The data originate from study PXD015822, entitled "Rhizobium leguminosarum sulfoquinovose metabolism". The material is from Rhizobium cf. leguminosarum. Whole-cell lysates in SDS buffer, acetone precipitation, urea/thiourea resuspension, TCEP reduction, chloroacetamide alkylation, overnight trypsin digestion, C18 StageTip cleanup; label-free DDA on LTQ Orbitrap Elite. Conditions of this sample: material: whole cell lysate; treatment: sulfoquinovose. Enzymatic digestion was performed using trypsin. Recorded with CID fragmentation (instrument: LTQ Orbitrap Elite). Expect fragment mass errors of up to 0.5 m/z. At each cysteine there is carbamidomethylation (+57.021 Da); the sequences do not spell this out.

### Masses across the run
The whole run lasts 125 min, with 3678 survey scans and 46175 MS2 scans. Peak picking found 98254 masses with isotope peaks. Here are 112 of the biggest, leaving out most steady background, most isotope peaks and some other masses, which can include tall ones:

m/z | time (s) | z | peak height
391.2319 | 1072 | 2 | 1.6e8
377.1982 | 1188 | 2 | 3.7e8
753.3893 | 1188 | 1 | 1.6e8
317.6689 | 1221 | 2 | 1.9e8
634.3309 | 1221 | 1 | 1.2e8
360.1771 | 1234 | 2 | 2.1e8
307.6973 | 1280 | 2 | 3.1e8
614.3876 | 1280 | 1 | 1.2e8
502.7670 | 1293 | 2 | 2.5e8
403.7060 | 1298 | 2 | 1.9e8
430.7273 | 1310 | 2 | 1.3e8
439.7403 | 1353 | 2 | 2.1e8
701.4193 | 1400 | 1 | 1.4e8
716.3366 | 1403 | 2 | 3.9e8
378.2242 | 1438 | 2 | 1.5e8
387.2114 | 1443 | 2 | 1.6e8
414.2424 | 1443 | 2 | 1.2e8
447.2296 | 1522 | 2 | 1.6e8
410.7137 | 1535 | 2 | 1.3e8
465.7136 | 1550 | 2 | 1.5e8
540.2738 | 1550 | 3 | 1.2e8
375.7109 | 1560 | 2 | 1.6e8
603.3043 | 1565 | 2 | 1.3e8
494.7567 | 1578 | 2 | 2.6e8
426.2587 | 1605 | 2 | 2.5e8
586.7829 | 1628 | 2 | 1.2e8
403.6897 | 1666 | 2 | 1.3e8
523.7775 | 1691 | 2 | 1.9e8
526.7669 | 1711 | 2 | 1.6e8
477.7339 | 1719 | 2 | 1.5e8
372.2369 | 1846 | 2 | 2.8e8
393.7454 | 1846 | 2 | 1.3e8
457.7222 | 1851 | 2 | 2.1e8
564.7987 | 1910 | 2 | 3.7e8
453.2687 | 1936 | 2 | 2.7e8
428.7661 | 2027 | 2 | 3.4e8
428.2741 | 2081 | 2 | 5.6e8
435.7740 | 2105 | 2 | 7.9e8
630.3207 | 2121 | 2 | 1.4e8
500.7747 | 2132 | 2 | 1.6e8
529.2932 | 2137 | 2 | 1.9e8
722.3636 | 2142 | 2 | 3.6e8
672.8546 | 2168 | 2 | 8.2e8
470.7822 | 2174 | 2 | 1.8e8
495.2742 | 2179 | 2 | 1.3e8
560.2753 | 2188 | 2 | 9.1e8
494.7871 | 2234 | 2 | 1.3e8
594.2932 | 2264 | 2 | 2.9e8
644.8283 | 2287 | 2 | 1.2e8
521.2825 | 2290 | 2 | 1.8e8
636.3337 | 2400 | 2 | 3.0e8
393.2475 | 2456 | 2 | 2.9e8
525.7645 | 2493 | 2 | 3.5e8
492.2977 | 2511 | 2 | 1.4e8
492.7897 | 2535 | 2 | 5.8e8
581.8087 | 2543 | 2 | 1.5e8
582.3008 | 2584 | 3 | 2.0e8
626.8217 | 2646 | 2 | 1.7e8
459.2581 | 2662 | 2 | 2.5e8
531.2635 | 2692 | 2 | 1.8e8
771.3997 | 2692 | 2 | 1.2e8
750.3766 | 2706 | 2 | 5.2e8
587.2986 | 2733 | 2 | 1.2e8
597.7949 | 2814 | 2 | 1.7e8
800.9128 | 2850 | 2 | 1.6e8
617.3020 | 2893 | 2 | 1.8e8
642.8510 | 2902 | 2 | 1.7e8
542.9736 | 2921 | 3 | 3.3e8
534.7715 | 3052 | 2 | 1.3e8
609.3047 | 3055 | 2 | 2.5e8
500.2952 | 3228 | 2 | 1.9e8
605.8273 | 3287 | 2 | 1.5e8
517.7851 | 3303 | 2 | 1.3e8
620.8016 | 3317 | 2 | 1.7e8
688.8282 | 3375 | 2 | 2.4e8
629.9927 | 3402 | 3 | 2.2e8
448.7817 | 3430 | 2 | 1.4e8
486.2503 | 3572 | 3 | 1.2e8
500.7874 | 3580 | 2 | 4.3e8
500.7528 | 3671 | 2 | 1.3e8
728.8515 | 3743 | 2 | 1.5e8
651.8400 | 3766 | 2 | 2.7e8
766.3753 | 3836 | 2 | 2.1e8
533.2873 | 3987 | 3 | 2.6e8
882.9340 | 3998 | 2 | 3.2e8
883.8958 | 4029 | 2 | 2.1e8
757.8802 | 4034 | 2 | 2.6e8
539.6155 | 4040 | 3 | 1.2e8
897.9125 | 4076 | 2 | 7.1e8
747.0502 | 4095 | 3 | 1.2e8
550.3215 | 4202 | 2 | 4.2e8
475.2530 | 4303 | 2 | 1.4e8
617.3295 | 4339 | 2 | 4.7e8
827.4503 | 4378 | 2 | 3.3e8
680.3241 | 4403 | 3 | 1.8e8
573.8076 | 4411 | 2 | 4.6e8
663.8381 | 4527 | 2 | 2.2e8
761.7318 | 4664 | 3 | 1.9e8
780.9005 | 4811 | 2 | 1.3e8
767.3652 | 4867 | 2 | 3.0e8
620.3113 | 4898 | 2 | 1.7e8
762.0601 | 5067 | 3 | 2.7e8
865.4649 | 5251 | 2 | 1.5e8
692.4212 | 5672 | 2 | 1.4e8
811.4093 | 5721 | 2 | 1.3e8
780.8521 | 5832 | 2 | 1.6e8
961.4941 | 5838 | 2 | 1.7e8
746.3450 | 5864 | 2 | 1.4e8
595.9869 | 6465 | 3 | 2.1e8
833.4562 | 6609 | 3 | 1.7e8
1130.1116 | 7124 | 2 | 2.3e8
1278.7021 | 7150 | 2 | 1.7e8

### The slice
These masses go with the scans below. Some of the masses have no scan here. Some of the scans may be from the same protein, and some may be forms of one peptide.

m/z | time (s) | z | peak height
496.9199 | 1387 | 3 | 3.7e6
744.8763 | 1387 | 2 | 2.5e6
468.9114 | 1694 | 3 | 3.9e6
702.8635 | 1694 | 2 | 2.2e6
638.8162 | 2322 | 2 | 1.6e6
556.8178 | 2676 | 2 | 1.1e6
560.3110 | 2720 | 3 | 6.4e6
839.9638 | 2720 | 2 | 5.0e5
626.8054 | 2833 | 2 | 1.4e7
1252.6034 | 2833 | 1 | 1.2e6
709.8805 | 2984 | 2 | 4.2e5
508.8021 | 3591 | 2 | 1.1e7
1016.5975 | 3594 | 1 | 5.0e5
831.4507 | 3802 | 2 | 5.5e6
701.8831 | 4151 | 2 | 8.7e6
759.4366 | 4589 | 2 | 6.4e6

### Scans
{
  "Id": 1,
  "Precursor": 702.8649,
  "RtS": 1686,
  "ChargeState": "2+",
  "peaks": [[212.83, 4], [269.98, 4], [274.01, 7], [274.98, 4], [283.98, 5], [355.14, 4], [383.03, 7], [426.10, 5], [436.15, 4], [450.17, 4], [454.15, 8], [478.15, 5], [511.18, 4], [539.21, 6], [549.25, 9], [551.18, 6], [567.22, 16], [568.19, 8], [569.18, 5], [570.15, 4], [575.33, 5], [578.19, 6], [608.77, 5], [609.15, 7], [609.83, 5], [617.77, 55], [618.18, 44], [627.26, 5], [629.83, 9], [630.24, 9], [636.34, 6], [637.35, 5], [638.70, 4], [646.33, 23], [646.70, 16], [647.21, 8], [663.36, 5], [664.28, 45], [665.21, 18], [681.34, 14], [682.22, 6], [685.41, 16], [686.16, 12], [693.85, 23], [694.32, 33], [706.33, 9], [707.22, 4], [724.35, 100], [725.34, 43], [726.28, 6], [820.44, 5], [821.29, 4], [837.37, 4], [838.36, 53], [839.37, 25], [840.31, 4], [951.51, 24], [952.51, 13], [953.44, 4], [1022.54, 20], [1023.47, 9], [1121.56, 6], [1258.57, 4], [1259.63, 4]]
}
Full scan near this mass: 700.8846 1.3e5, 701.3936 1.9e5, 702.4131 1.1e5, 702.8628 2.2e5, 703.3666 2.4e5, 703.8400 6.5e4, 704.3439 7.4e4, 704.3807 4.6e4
Ions assigned: [(383.03, "b4"), (436.15, "b5-18"), (454.15, "b5"), (539.21, "a6"), (549.25, "b6-18"), (567.22, "b6"), (617.77, "y12^2"), (627.26, "y6"), (629.83, "b13^2"), (646.33, "y13^2"), (663.36, "b7-18"), (664.28, "b7-17"), (665.21, "b7-17 isotope"), (681.34, "b7"), (682.22, "b7 isotope"), (694.32, "prec-18^2"), (706.33, "y7-18"), (707.22, "y7-18 isotope"), (724.35, "y7"), (725.34, "y7 isotope"), (820.44, "y8-18"), (838.36, "y8"), (839.37, "y8 isotope"), (951.51, "y9"), (952.51, "y9 isotope"), (1022.54, "y10"), (1023.47, "y10 isotope"), (1121.56, "b12"), (1258.57, "b13"), (1259.63, "b13 isotope")]
What it could be:
1) LGPDALNPGSQAHK (very strong, 99%)

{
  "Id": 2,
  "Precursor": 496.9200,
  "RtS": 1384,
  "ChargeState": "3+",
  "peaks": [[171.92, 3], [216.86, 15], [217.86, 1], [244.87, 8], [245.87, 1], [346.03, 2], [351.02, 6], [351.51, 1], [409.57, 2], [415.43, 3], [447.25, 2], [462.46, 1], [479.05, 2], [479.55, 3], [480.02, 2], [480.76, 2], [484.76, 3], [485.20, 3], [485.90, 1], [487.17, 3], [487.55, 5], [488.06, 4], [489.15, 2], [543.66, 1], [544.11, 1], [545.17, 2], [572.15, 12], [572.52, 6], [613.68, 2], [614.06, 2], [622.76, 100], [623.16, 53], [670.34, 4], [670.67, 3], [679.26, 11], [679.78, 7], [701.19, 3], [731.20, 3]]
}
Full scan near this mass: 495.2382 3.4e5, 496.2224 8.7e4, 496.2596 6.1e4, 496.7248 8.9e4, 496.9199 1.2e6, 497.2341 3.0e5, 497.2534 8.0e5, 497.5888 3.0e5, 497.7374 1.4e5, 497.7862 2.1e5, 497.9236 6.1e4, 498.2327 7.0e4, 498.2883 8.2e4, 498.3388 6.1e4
Ions assigned: [(216.86, "y4^2 or a2"), (346.03, "b3"), (351.02, "y7^2"), (479.55, "y9^2"), (572.15, "y11^2"), (622.76, "y12^2"), (679.26, "y13^2"), (701.19, "y7")]
What it could be:
1) MITGQEKPDGGSIR (moderate, 65%)
2) MITGQEKPDAGSVR (very weak, 35%)
The fragments do not clearly separate these candidates.

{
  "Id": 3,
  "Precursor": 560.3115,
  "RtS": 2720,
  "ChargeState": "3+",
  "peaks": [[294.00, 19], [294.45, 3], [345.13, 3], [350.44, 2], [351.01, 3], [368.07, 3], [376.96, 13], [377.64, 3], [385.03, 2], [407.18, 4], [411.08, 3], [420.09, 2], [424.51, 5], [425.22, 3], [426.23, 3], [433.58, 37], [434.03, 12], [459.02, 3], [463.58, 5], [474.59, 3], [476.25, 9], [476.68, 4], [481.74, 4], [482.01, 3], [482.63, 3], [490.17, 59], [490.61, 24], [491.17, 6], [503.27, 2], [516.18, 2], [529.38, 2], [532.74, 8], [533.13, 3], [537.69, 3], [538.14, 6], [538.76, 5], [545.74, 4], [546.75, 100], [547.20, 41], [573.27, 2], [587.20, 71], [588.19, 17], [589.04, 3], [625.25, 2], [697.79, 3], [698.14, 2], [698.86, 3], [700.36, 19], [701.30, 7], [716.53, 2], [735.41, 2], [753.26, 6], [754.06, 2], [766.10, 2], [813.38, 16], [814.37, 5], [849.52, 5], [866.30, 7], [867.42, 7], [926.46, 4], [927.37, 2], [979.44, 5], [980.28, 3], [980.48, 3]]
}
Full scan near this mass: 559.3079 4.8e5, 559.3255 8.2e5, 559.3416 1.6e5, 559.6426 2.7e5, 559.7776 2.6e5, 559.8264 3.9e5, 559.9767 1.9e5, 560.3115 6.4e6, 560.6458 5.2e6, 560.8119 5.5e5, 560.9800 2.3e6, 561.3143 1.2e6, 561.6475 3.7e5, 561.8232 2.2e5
Ions assigned: [(294.00, "y5^2"), (376.96, "b7^2"), (407.18, "y7^2"), (433.58, "b8^2"), (490.17, "y4"), (490.61, "b9^2"), (546.75, "b10^2"), (587.20, "y5"), (588.19, "y5 isotope"), (625.25, "b6"), (697.79, "y13^2"), (700.36, "y6"), (701.30, "y6 isotope"), (753.26, "b7"), (754.06, "b7 isotope"), (813.38, "y7"), (814.37, "y7 isotope"), (866.30, "b8"), (926.46, "y8"), (927.37, "y8 isotope"), (979.44, "b9"), (980.28, "b9 isotope")]
What it could be:
1) QRPGDAQIIIPVSER (very strong, 99%)

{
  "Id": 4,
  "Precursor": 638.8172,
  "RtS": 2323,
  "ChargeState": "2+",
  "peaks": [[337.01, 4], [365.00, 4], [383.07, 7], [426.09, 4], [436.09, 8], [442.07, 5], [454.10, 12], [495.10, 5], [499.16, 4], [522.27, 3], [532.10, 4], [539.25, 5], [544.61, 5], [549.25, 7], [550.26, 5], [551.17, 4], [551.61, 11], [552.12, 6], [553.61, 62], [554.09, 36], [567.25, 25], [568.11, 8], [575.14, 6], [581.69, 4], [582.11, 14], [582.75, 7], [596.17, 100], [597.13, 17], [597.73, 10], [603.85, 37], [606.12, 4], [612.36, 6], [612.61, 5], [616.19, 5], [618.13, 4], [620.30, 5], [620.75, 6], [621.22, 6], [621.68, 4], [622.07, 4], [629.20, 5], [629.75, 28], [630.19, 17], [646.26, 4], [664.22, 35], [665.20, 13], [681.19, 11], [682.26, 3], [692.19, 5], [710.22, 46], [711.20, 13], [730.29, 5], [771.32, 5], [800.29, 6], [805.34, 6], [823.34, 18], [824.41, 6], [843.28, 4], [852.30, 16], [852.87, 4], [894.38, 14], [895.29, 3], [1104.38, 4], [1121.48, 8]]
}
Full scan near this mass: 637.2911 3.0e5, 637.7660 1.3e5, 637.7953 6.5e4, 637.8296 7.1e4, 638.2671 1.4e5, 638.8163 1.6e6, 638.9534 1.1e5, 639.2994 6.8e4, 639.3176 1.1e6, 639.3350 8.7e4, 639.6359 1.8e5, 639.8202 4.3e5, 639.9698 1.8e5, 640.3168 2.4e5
Against scan 1, the neutral mass is about 128.10 Da lighter. The peaks in common include that scan's b4, b5, b6, b7 and b12. Shifted by that mass: scan 1's y6 to 499.16 (y5 here), y7 to 596.17 (y6 here), y8 to 710.22 (y7 here), y9 to 823.34 (y8 here), y10 to 894.38 (y9 here).
Ions assigned: [(365.00, "b4-18"), (383.07, "b4"), (426.09, "a5"), (436.09, "b5-18"), (442.07, "y4"), (454.10, "b5"), (499.16, "y5"), (539.25, "a6"), (549.25, "b6-18"), (553.61, "y11^2"), (567.25, "b6"), (568.11, "b6 isotope"), (582.11, "y12^2"), (596.17, "y6"), (597.13, "y6 isotope"), (629.75, "prec-18^2"), (664.22, "b7-17"), (665.20, "b7-17 isotope"), (681.19, "b7"), (682.26, "b7 isotope"), (692.19, "y7-18"), (710.22, "y7"), (711.20, "y7 isotope"), (805.34, "y8-18"), (823.34, "y8"), (824.41, "y8 isotope"), (894.38, "y9"), (895.29, "y9 isotope"), (1104.38, "b12-17"), (1121.48, "b12")]
What it could be:
1) LGPDALNPGSQAH (very strong, 99%)

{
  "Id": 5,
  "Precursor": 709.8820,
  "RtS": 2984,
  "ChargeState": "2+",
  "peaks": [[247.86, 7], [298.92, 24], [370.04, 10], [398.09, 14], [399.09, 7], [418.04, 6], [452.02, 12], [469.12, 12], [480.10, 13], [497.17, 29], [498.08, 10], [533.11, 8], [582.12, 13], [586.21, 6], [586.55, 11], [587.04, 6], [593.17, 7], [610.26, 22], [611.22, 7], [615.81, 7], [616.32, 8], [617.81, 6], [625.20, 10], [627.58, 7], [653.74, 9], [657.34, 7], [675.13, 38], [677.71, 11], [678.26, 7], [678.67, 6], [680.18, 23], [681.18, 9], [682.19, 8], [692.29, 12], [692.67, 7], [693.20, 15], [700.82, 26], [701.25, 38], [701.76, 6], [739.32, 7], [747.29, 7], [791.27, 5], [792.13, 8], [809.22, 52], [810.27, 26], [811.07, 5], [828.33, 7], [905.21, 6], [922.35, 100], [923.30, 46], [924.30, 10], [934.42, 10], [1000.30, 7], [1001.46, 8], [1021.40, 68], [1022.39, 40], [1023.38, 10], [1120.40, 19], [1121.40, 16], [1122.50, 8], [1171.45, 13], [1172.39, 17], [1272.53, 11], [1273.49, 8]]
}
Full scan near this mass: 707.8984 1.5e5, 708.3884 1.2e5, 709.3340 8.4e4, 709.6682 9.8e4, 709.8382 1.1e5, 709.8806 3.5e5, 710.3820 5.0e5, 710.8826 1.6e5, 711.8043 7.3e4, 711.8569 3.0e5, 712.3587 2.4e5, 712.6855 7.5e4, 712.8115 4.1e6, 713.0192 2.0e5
Ions assigned: [(298.92, "b3"), (370.04, "a4"), (398.09, "b4"), (418.04, "y4"), (469.12, "a5"), (480.10, "b5-17"), (497.17, "b5"), (498.08, "b5 isotope"), (533.11, "y5"), (593.17, "b6-17"), (610.26, "b6"), (611.22, "b6 isotope"), (615.81, "y11-18^2"), (625.20, "y11^2"), (653.74, "y12^2"), (680.18, "y6"), (681.18, "y6 isotope"), (700.82, "prec-18^2"), (739.32, "b7"), (791.27, "y7-18"), (792.13, "y7-17"), (809.22, "y7"), (810.27, "y7 isotope"), (905.21, "y8-17"), (922.35, "y8"), (923.30, "y8 isotope"), (1001.46, "b9"), (1021.40, "y9"), (1022.39, "y9 isotope"), (1120.40, "y10"), (1121.40, "y10 isotope"), (1171.45, "b11"), (1272.53, "b12"), (1273.49, "b12 isotope")]
What it could be:
1) LGQVVIEM(+15.99)DGITK (very strong, 99%)

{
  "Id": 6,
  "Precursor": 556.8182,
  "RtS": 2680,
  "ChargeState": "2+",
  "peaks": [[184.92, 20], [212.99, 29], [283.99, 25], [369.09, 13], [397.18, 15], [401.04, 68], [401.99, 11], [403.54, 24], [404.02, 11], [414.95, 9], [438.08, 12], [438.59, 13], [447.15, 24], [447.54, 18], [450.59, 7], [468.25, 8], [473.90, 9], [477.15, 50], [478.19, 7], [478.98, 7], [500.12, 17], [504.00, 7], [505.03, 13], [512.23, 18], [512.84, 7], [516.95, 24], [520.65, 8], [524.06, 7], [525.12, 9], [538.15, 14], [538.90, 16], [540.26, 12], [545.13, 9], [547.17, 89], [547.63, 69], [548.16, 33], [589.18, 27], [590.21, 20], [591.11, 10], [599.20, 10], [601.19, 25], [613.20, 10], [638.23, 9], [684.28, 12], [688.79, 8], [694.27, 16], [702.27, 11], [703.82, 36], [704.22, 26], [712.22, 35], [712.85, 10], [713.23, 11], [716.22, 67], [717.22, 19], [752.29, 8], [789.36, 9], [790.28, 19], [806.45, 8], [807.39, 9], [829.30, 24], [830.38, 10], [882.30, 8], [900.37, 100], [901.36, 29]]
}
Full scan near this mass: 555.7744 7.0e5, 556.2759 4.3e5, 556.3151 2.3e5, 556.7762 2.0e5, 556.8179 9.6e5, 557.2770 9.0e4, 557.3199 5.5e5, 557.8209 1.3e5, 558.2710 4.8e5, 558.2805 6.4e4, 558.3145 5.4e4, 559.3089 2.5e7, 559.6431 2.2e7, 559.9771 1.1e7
Ions assigned: [(212.99, "b2"), (283.99, "b3"), (369.09, "a4"), (397.18, "b4"), (401.04, "y3"), (401.99, "y3 isotope"), (450.59, "y8^2"), (500.12, "y4"), (512.23, "b5"), (547.63, "prec-18^2"), (601.19, "y5"), (613.20, "b6"), (694.27, "b7-18"), (712.22, "b7"), (716.22, "y6"), (717.22, "y6 isotope"), (829.30, "y7"), (830.38, "y7 isotope"), (882.30, "y8-18"), (900.37, "y8"), (901.36, "y8 isotope")]
What it could be:
1) VIAIDTVPER (very strong, 99%)

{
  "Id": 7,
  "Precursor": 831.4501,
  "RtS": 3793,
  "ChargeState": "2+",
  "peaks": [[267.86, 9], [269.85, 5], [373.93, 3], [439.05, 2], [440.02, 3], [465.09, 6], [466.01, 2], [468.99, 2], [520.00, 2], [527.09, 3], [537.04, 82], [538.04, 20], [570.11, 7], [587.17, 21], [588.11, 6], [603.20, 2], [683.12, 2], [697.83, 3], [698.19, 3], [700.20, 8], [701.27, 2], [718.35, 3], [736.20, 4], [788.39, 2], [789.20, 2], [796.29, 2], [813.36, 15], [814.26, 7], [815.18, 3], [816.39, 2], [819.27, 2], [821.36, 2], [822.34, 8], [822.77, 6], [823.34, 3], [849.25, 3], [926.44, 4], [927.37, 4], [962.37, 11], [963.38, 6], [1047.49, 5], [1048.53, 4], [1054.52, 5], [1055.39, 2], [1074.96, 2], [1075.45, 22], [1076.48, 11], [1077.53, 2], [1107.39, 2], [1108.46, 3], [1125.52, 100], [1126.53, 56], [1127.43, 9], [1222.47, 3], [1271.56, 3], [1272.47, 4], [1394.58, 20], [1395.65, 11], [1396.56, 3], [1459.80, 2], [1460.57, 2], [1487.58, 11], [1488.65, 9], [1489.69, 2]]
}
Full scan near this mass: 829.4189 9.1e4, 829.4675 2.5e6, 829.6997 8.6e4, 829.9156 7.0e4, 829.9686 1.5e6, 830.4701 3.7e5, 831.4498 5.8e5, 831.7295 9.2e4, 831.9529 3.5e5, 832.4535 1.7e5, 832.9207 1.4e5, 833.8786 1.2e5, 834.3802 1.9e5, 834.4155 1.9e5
Compared with scan 3, the neutral mass is about 17.03 Da lighter. The peaks in common include that scan's y5, y6, y7, y8 and y13^2. Shifted by that mass: that scan's b7 to 736.20, b8 to 849.25, b9 to 962.37.
Ions assigned: [(267.86, "b2"), (373.93, "y3-17"), (520.00, "b5-17"), (537.04, "b5"), (538.04, "b5 isotope"), (570.11, "y5-17"), (587.17, "y5"), (588.11, "y5 isotope"), (697.83, "y13^2"), (700.20, "y6"), (701.27, "y6 isotope"), (736.20, "b7"), (796.29, "y7-17"), (813.36, "y7"), (814.26, "y7 isotope"), (822.34, "prec-18^2"), (849.25, "b8"), (926.44, "y8"), (962.37, "b9"), (963.38, "b9 isotope"), (1047.49, "a10"), (1054.52, "y9"), (1055.39, "y9 isotope"), (1075.45, "b10"), (1076.48, "b10 isotope"), (1108.46, "y10-17"), (1125.52, "y10"), (1126.53, "y10 isotope"), (1222.47, "y11-18"), (1271.56, "b12"), (1394.58, "y13"), (1395.65, "y13 isotope"), (1487.58, "b14"), (1488.65, "b14 isotope")]
What it could be:
1) (-17.03)-QRPGDAQIIIPVSER (very strong, 99%)

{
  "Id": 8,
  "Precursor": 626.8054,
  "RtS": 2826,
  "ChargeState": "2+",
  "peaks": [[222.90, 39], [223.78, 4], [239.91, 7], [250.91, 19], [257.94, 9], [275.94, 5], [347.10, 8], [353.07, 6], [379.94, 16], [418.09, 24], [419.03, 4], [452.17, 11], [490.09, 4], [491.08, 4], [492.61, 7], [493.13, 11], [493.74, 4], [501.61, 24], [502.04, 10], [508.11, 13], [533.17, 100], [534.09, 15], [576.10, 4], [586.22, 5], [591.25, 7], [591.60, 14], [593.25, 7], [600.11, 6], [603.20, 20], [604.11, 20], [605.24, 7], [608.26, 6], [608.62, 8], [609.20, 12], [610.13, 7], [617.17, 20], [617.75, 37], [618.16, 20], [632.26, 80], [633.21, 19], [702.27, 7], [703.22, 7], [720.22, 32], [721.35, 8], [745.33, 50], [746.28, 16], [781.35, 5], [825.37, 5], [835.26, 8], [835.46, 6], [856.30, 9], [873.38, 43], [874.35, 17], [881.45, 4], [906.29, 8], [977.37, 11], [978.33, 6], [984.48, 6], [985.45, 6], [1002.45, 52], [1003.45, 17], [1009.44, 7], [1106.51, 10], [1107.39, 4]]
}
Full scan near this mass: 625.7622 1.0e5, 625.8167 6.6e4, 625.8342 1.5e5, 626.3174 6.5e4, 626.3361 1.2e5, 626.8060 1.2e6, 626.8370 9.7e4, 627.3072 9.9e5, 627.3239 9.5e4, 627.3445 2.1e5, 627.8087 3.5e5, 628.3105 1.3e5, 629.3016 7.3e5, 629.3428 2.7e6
Ions assigned: [(222.90, "a2"), (250.91, "b2"), (275.94, "y2"), (347.10, "y3"), (379.94, "b3"), (418.09, "y4"), (419.03, "y4 isotope"), (490.09, "b4-18"), (501.61, "y9^2"), (508.11, "b4"), (533.17, "y5"), (534.09, "y5 isotope"), (593.25, "a5"), (603.20, "b5-18"), (604.11, "b5-17"), (605.24, "b5-17 isotope"), (617.75, "prec-18^2"), (632.26, "y6"), (633.21, "y6 isotope"), (702.27, "b6-18"), (720.22, "b6"), (721.35, "b6 isotope"), (745.33, "y7"), (746.28, "y7 isotope"), (835.26, "b7"), (856.30, "y8-17"), (873.38, "y8"), (874.35, "y8 isotope"), (906.29, "b8"), (977.37, "b9"), (978.33, "b9 isotope"), (984.48, "y9-18"), (1002.45, "y9"), (1003.45, "y9 isotope"), (1106.51, "b10"), (1107.39, "b10 isotope")]
What it could be:
1) SYEQLVDAAEK (very strong, 99%)

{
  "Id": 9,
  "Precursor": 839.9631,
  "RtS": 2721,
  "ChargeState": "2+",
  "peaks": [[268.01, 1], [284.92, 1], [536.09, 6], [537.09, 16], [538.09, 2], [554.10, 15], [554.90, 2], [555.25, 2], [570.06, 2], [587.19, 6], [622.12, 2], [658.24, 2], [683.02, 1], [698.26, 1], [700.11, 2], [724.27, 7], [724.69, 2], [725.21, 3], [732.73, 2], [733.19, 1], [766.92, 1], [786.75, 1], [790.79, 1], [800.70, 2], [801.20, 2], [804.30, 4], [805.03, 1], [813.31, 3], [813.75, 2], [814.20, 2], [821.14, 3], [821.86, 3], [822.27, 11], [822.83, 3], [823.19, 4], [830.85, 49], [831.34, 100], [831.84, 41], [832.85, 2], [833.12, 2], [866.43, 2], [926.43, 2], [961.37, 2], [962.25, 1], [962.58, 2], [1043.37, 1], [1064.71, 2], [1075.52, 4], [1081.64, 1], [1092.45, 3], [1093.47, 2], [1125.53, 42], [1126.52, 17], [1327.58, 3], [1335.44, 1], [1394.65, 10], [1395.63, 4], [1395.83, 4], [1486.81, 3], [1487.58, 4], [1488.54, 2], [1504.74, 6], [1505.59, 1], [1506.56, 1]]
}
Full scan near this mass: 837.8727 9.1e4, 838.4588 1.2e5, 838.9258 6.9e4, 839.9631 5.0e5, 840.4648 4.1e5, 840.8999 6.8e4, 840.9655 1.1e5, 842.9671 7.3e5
Against scan 7, the neutral mass is about 17.03 Da heavier. Recurring here: scan 7's y5, y7, y10 and y13. Shifted by that mass: that scan's b5 to 554.10, b10 to 1092.45, b14 to 1504.74.
Ions assigned: [(536.09, "b5-18"), (537.09, "b5-17"), (538.09, "b5-17 isotope"), (554.10, "b5"), (587.19, "y5"), (813.31, "y7"), (831.34, "prec-18^2"), (1075.52, "b10-17"), (1092.45, "b10"), (1093.47, "b10 isotope"), (1125.53, "y10"), (1126.52, "y10 isotope"), (1394.65, "y13"), (1395.63, "y13 isotope"), (1486.81, "b14-18"), (1487.58, "b14-17"), (1488.54, "b14-17 isotope"), (1504.74, "b14"), (1505.59, "b14 isotope")]
What it could be:
1) QRPGDAQIIIPVSER (very strong, 99%)

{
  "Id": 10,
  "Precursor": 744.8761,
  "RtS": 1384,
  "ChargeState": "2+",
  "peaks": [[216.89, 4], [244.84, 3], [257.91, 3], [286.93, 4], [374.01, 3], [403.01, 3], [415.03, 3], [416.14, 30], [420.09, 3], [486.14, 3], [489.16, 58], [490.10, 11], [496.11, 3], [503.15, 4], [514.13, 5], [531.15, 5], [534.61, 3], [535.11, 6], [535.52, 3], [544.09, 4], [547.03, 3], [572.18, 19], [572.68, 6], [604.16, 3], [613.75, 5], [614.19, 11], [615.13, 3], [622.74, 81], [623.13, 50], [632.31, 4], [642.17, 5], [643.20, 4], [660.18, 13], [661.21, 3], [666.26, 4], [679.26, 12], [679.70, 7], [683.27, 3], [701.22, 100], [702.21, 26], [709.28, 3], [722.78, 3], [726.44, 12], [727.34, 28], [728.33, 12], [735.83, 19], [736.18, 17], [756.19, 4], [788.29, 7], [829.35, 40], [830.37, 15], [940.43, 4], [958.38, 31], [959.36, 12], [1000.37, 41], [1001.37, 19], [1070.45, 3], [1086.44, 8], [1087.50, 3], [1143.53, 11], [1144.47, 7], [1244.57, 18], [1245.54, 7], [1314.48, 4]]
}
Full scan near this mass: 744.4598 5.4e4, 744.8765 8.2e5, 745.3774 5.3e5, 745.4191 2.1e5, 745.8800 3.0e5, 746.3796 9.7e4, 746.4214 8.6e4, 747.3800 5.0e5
Ions assigned: [(403.01, "b4"), (489.16, "y5"), (490.10, "y5 isotope"), (503.15, "a5"), (514.13, "b5-17"), (531.15, "b5"), (572.18, "y11^2"), (604.16, "y6"), (614.19, "y12-18^2 or y12-17^2"), (622.74, "y12^2"), (632.31, "a6"), (642.17, "b6-18"), (660.18, "b6"), (661.21, "b6 isotope"), (679.26, "y13^2"), (683.27, "y7-18"), (701.22, "y7"), (702.21, "y7 isotope"), (735.83, "prec-18^2"), (788.29, "b7"), (829.35, "y8"), (830.37, "y8 isotope"), (940.43, "y9-18"), (958.38, "y9"), (959.36, "y9 isotope"), (1000.37, "b9"), (1001.37, "b9 isotope"), (1143.53, "y11"), (1144.47, "y11 isotope"), (1244.57, "y12"), (1245.54, "y12 isotope"), (1314.48, "b13")]
What it could be:
1) MITGQEKPDGGSIR (weak, 60%)
2) MITGQEKPDAGSVR (weak, 40%)
The fragments do not clearly separate these candidates.

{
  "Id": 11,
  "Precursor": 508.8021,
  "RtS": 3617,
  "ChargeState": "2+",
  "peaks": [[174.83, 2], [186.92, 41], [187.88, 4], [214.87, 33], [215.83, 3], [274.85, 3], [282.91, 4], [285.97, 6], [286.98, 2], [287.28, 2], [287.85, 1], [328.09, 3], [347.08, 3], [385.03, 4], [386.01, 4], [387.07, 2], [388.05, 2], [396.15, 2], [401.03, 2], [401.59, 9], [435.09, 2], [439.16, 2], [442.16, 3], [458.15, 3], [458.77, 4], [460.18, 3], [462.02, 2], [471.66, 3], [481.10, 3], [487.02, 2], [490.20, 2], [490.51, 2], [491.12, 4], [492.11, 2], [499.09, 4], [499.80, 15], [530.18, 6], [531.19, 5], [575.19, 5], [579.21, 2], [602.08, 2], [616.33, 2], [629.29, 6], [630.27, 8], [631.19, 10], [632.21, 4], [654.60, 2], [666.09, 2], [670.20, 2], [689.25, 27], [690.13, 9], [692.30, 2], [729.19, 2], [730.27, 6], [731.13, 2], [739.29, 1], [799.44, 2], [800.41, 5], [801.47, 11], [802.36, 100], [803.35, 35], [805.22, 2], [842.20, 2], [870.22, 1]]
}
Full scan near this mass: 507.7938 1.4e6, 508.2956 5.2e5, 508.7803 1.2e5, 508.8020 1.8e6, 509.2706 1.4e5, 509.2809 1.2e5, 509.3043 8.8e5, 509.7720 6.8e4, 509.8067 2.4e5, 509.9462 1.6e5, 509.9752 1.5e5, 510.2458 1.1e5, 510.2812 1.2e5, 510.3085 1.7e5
Ions assigned: [(186.92, "a2"), (214.87, "b2"), (328.09, "b3"), (347.08, "y3"), (401.59, "y7^2"), (460.18, "y4"), (499.80, "prec-18^2"), (575.19, "y5"), (670.20, "b6"), (689.25, "y6"), (690.13, "y6 isotope"), (802.36, "y7"), (803.35, "y7 isotope")]
What it could be:
1) TLINDLSIK (very strong, 99%)

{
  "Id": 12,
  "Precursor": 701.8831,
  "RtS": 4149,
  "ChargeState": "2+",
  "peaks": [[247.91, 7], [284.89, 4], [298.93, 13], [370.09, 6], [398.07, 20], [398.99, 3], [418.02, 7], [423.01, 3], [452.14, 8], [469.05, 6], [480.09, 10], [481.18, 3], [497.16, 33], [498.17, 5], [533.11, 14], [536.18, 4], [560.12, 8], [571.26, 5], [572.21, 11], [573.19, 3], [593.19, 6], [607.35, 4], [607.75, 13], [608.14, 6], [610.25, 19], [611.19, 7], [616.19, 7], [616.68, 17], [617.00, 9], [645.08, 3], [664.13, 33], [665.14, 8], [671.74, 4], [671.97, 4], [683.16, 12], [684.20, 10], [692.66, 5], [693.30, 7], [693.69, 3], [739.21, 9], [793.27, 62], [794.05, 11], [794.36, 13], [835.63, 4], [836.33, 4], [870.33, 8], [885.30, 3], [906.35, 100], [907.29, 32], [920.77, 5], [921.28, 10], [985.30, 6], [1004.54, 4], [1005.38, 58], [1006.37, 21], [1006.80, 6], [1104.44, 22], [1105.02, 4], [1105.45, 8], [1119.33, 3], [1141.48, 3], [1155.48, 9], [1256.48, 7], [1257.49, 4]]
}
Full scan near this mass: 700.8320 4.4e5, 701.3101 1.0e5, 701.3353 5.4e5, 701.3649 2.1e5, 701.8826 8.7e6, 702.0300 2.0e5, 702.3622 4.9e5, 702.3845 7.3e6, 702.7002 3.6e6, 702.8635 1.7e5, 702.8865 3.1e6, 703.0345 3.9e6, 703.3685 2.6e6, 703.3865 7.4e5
Relative to scan 5, this peptide measures about 16.00 Da lighter. The peaks in common include scan 5's b3, b4, b5, b6, b7, y4 and y5. Moved by the same mass: scan 5's b9 to 985.30, b11 to 1155.48, b12 to 1256.48, y6 to 664.13, y7 to 793.27.
Ions assigned: [(247.91, "y2"), (298.93, "b3"), (370.09, "a4"), (398.07, "b4"), (398.99, "b4 isotope"), (418.02, "y4"), (480.09, "b5-17"), (481.18, "b5-17 isotope"), (497.16, "b5"), (498.17, "b5 isotope"), (533.11, "y5"), (593.19, "b6-17"), (607.75, "y11-18^2"), (610.25, "b6"), (611.19, "b6 isotope"), (616.68, "y11^2"), (664.13, "y6"), (665.14, "y6 isotope"), (739.21, "b7"), (793.27, "y7"), (870.33, "b8"), (906.35, "y8"), (907.29, "y8 isotope"), (985.30, "b9"), (1005.38, "y9"), (1006.37, "y9 isotope"), (1104.44, "y10"), (1155.48, "b11"), (1256.48, "b12"), (1257.49, "b12 isotope")]
What it could be:
1) LGQVVIEMDGITK (very strong, 99%)

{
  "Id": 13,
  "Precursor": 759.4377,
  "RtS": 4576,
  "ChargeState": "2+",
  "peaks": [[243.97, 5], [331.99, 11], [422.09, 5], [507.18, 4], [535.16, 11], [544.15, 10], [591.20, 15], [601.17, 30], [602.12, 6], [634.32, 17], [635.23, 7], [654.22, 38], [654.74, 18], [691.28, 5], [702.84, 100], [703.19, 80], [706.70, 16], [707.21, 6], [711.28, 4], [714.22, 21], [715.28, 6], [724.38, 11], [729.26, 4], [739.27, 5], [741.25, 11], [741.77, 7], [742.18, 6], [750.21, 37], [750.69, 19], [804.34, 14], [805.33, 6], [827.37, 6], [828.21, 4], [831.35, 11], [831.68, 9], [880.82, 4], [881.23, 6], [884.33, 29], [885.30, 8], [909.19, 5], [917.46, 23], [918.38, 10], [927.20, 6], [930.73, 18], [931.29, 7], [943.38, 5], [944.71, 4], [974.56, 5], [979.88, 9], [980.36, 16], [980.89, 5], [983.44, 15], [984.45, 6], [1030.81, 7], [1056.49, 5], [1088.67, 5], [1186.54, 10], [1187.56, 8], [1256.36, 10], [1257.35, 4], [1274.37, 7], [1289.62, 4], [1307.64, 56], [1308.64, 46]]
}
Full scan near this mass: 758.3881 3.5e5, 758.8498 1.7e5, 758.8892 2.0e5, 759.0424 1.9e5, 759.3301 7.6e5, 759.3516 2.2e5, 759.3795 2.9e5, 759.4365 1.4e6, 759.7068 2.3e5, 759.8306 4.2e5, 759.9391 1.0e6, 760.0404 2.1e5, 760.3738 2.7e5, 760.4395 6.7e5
Ions assigned: [(331.99, "y4"), (422.09, "b5"), (507.18, "a6"), (535.16, "b6"), (544.15, "y6"), (601.17, "y7"), (602.12, "y7 isotope"), (634.32, "b7"), (635.23, "b7 isotope"), (654.22, "y15^2"), (691.28, "b8"), (702.84, "y16^2"), (714.22, "y8"), (715.28, "y8 isotope"), (750.21, "prec-18^2"), (804.34, "b9"), (805.33, "b9 isotope"), (827.37, "y9"), (884.33, "y10"), (885.30, "y10 isotope"), (917.46, "b10"), (918.38, "b10 isotope"), (974.56, "b11"), (983.44, "y11"), (984.45, "y11 isotope"), (1186.54, "b13"), (1187.56, "b13 isotope"), (1289.62, "y15-18"), (1307.64, "y15"), (1308.64, "y15 isotope")]
What it could be:
1) LPPGGIVGIIGPN(+0.98)GAGK (very strong, 98%)

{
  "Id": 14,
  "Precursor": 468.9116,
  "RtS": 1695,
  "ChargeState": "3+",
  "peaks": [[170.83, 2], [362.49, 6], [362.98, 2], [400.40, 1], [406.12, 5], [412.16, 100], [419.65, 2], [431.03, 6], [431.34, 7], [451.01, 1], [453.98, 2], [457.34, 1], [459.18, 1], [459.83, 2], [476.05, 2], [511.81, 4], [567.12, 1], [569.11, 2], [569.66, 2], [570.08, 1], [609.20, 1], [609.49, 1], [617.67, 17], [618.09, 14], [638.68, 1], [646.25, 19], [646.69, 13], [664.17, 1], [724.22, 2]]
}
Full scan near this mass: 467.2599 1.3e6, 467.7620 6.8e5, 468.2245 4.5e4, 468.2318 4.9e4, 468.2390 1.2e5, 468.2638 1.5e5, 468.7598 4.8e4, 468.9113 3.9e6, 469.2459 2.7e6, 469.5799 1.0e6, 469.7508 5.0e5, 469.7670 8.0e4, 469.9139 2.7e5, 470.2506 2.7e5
Same neutral mass as scan 1, in a different charge state and at about the same time. The peaks in common include that scan's y7, y12^2 and y13^2.
Ions assigned: [(170.83, "b2"), (362.49, "y7^2"), (412.16, "y12^3"), (431.34, "y13^3"), (476.05, "y9^2"), (511.81, "y10^2"), (569.11, "y11^2"), (617.67, "y12^2"), (646.25, "y13^2"), (724.22, "y7")]
What it could be:
1) LGPDALNPGSQAHK (very strong, 99%)

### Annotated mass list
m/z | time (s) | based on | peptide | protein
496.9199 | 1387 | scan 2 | MITGQEKPDGGSIR (uncertain) | ettA, if the peptide is right
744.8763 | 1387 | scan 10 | MITGQEKPDGGSIR (uncertain) | ettA, if the peptide is right
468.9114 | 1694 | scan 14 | LGPDALNPGSQAHK | ettA
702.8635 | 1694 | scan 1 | LGPDALNPGSQAHK | ettA
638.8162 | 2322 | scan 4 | LGPDALNPGSQAH | ettA
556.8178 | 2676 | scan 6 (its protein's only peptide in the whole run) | VIAIDTVPER | Glutathione-dependent formaldehyde dehydrogenase (A0ABD7PK20) (rests on one peptide)
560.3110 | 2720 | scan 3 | QRPGDAQIIIPVSER | ettA
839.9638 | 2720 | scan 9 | QRPGDAQIIIPVSER | ettA
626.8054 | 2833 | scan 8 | SYEQLVDAAEK | ettA
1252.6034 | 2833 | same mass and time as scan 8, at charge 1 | SYEQLVDAAEK | ettA
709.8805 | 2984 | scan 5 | LGQVVIEM(+15.99)DGITK | ettA
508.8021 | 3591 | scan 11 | TLINDLSIK | ettA
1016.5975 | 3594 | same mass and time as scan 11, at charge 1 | TLINDLSIK | ettA
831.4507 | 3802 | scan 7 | (-17.03)-QRPGDAQIIIPVSER | ettA
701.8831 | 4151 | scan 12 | LGQVVIEMDGITK | ettA
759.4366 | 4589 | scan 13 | LPPGGIVGIIGPN(+0.98)GAGK | ettA

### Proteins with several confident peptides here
- Scans 1, 3, 4, 5, 7, 8, 9, 11, 12, 13 and 14: 7 peptides of Energy-dependent translational throttle protein EttA (ettA, A0A7Y2W617, Rhizobium laguerreae). These scans cover residues 287-325, 331-356 and 532-545 of its 549 residues. Scans 2 and 10 may belong here too.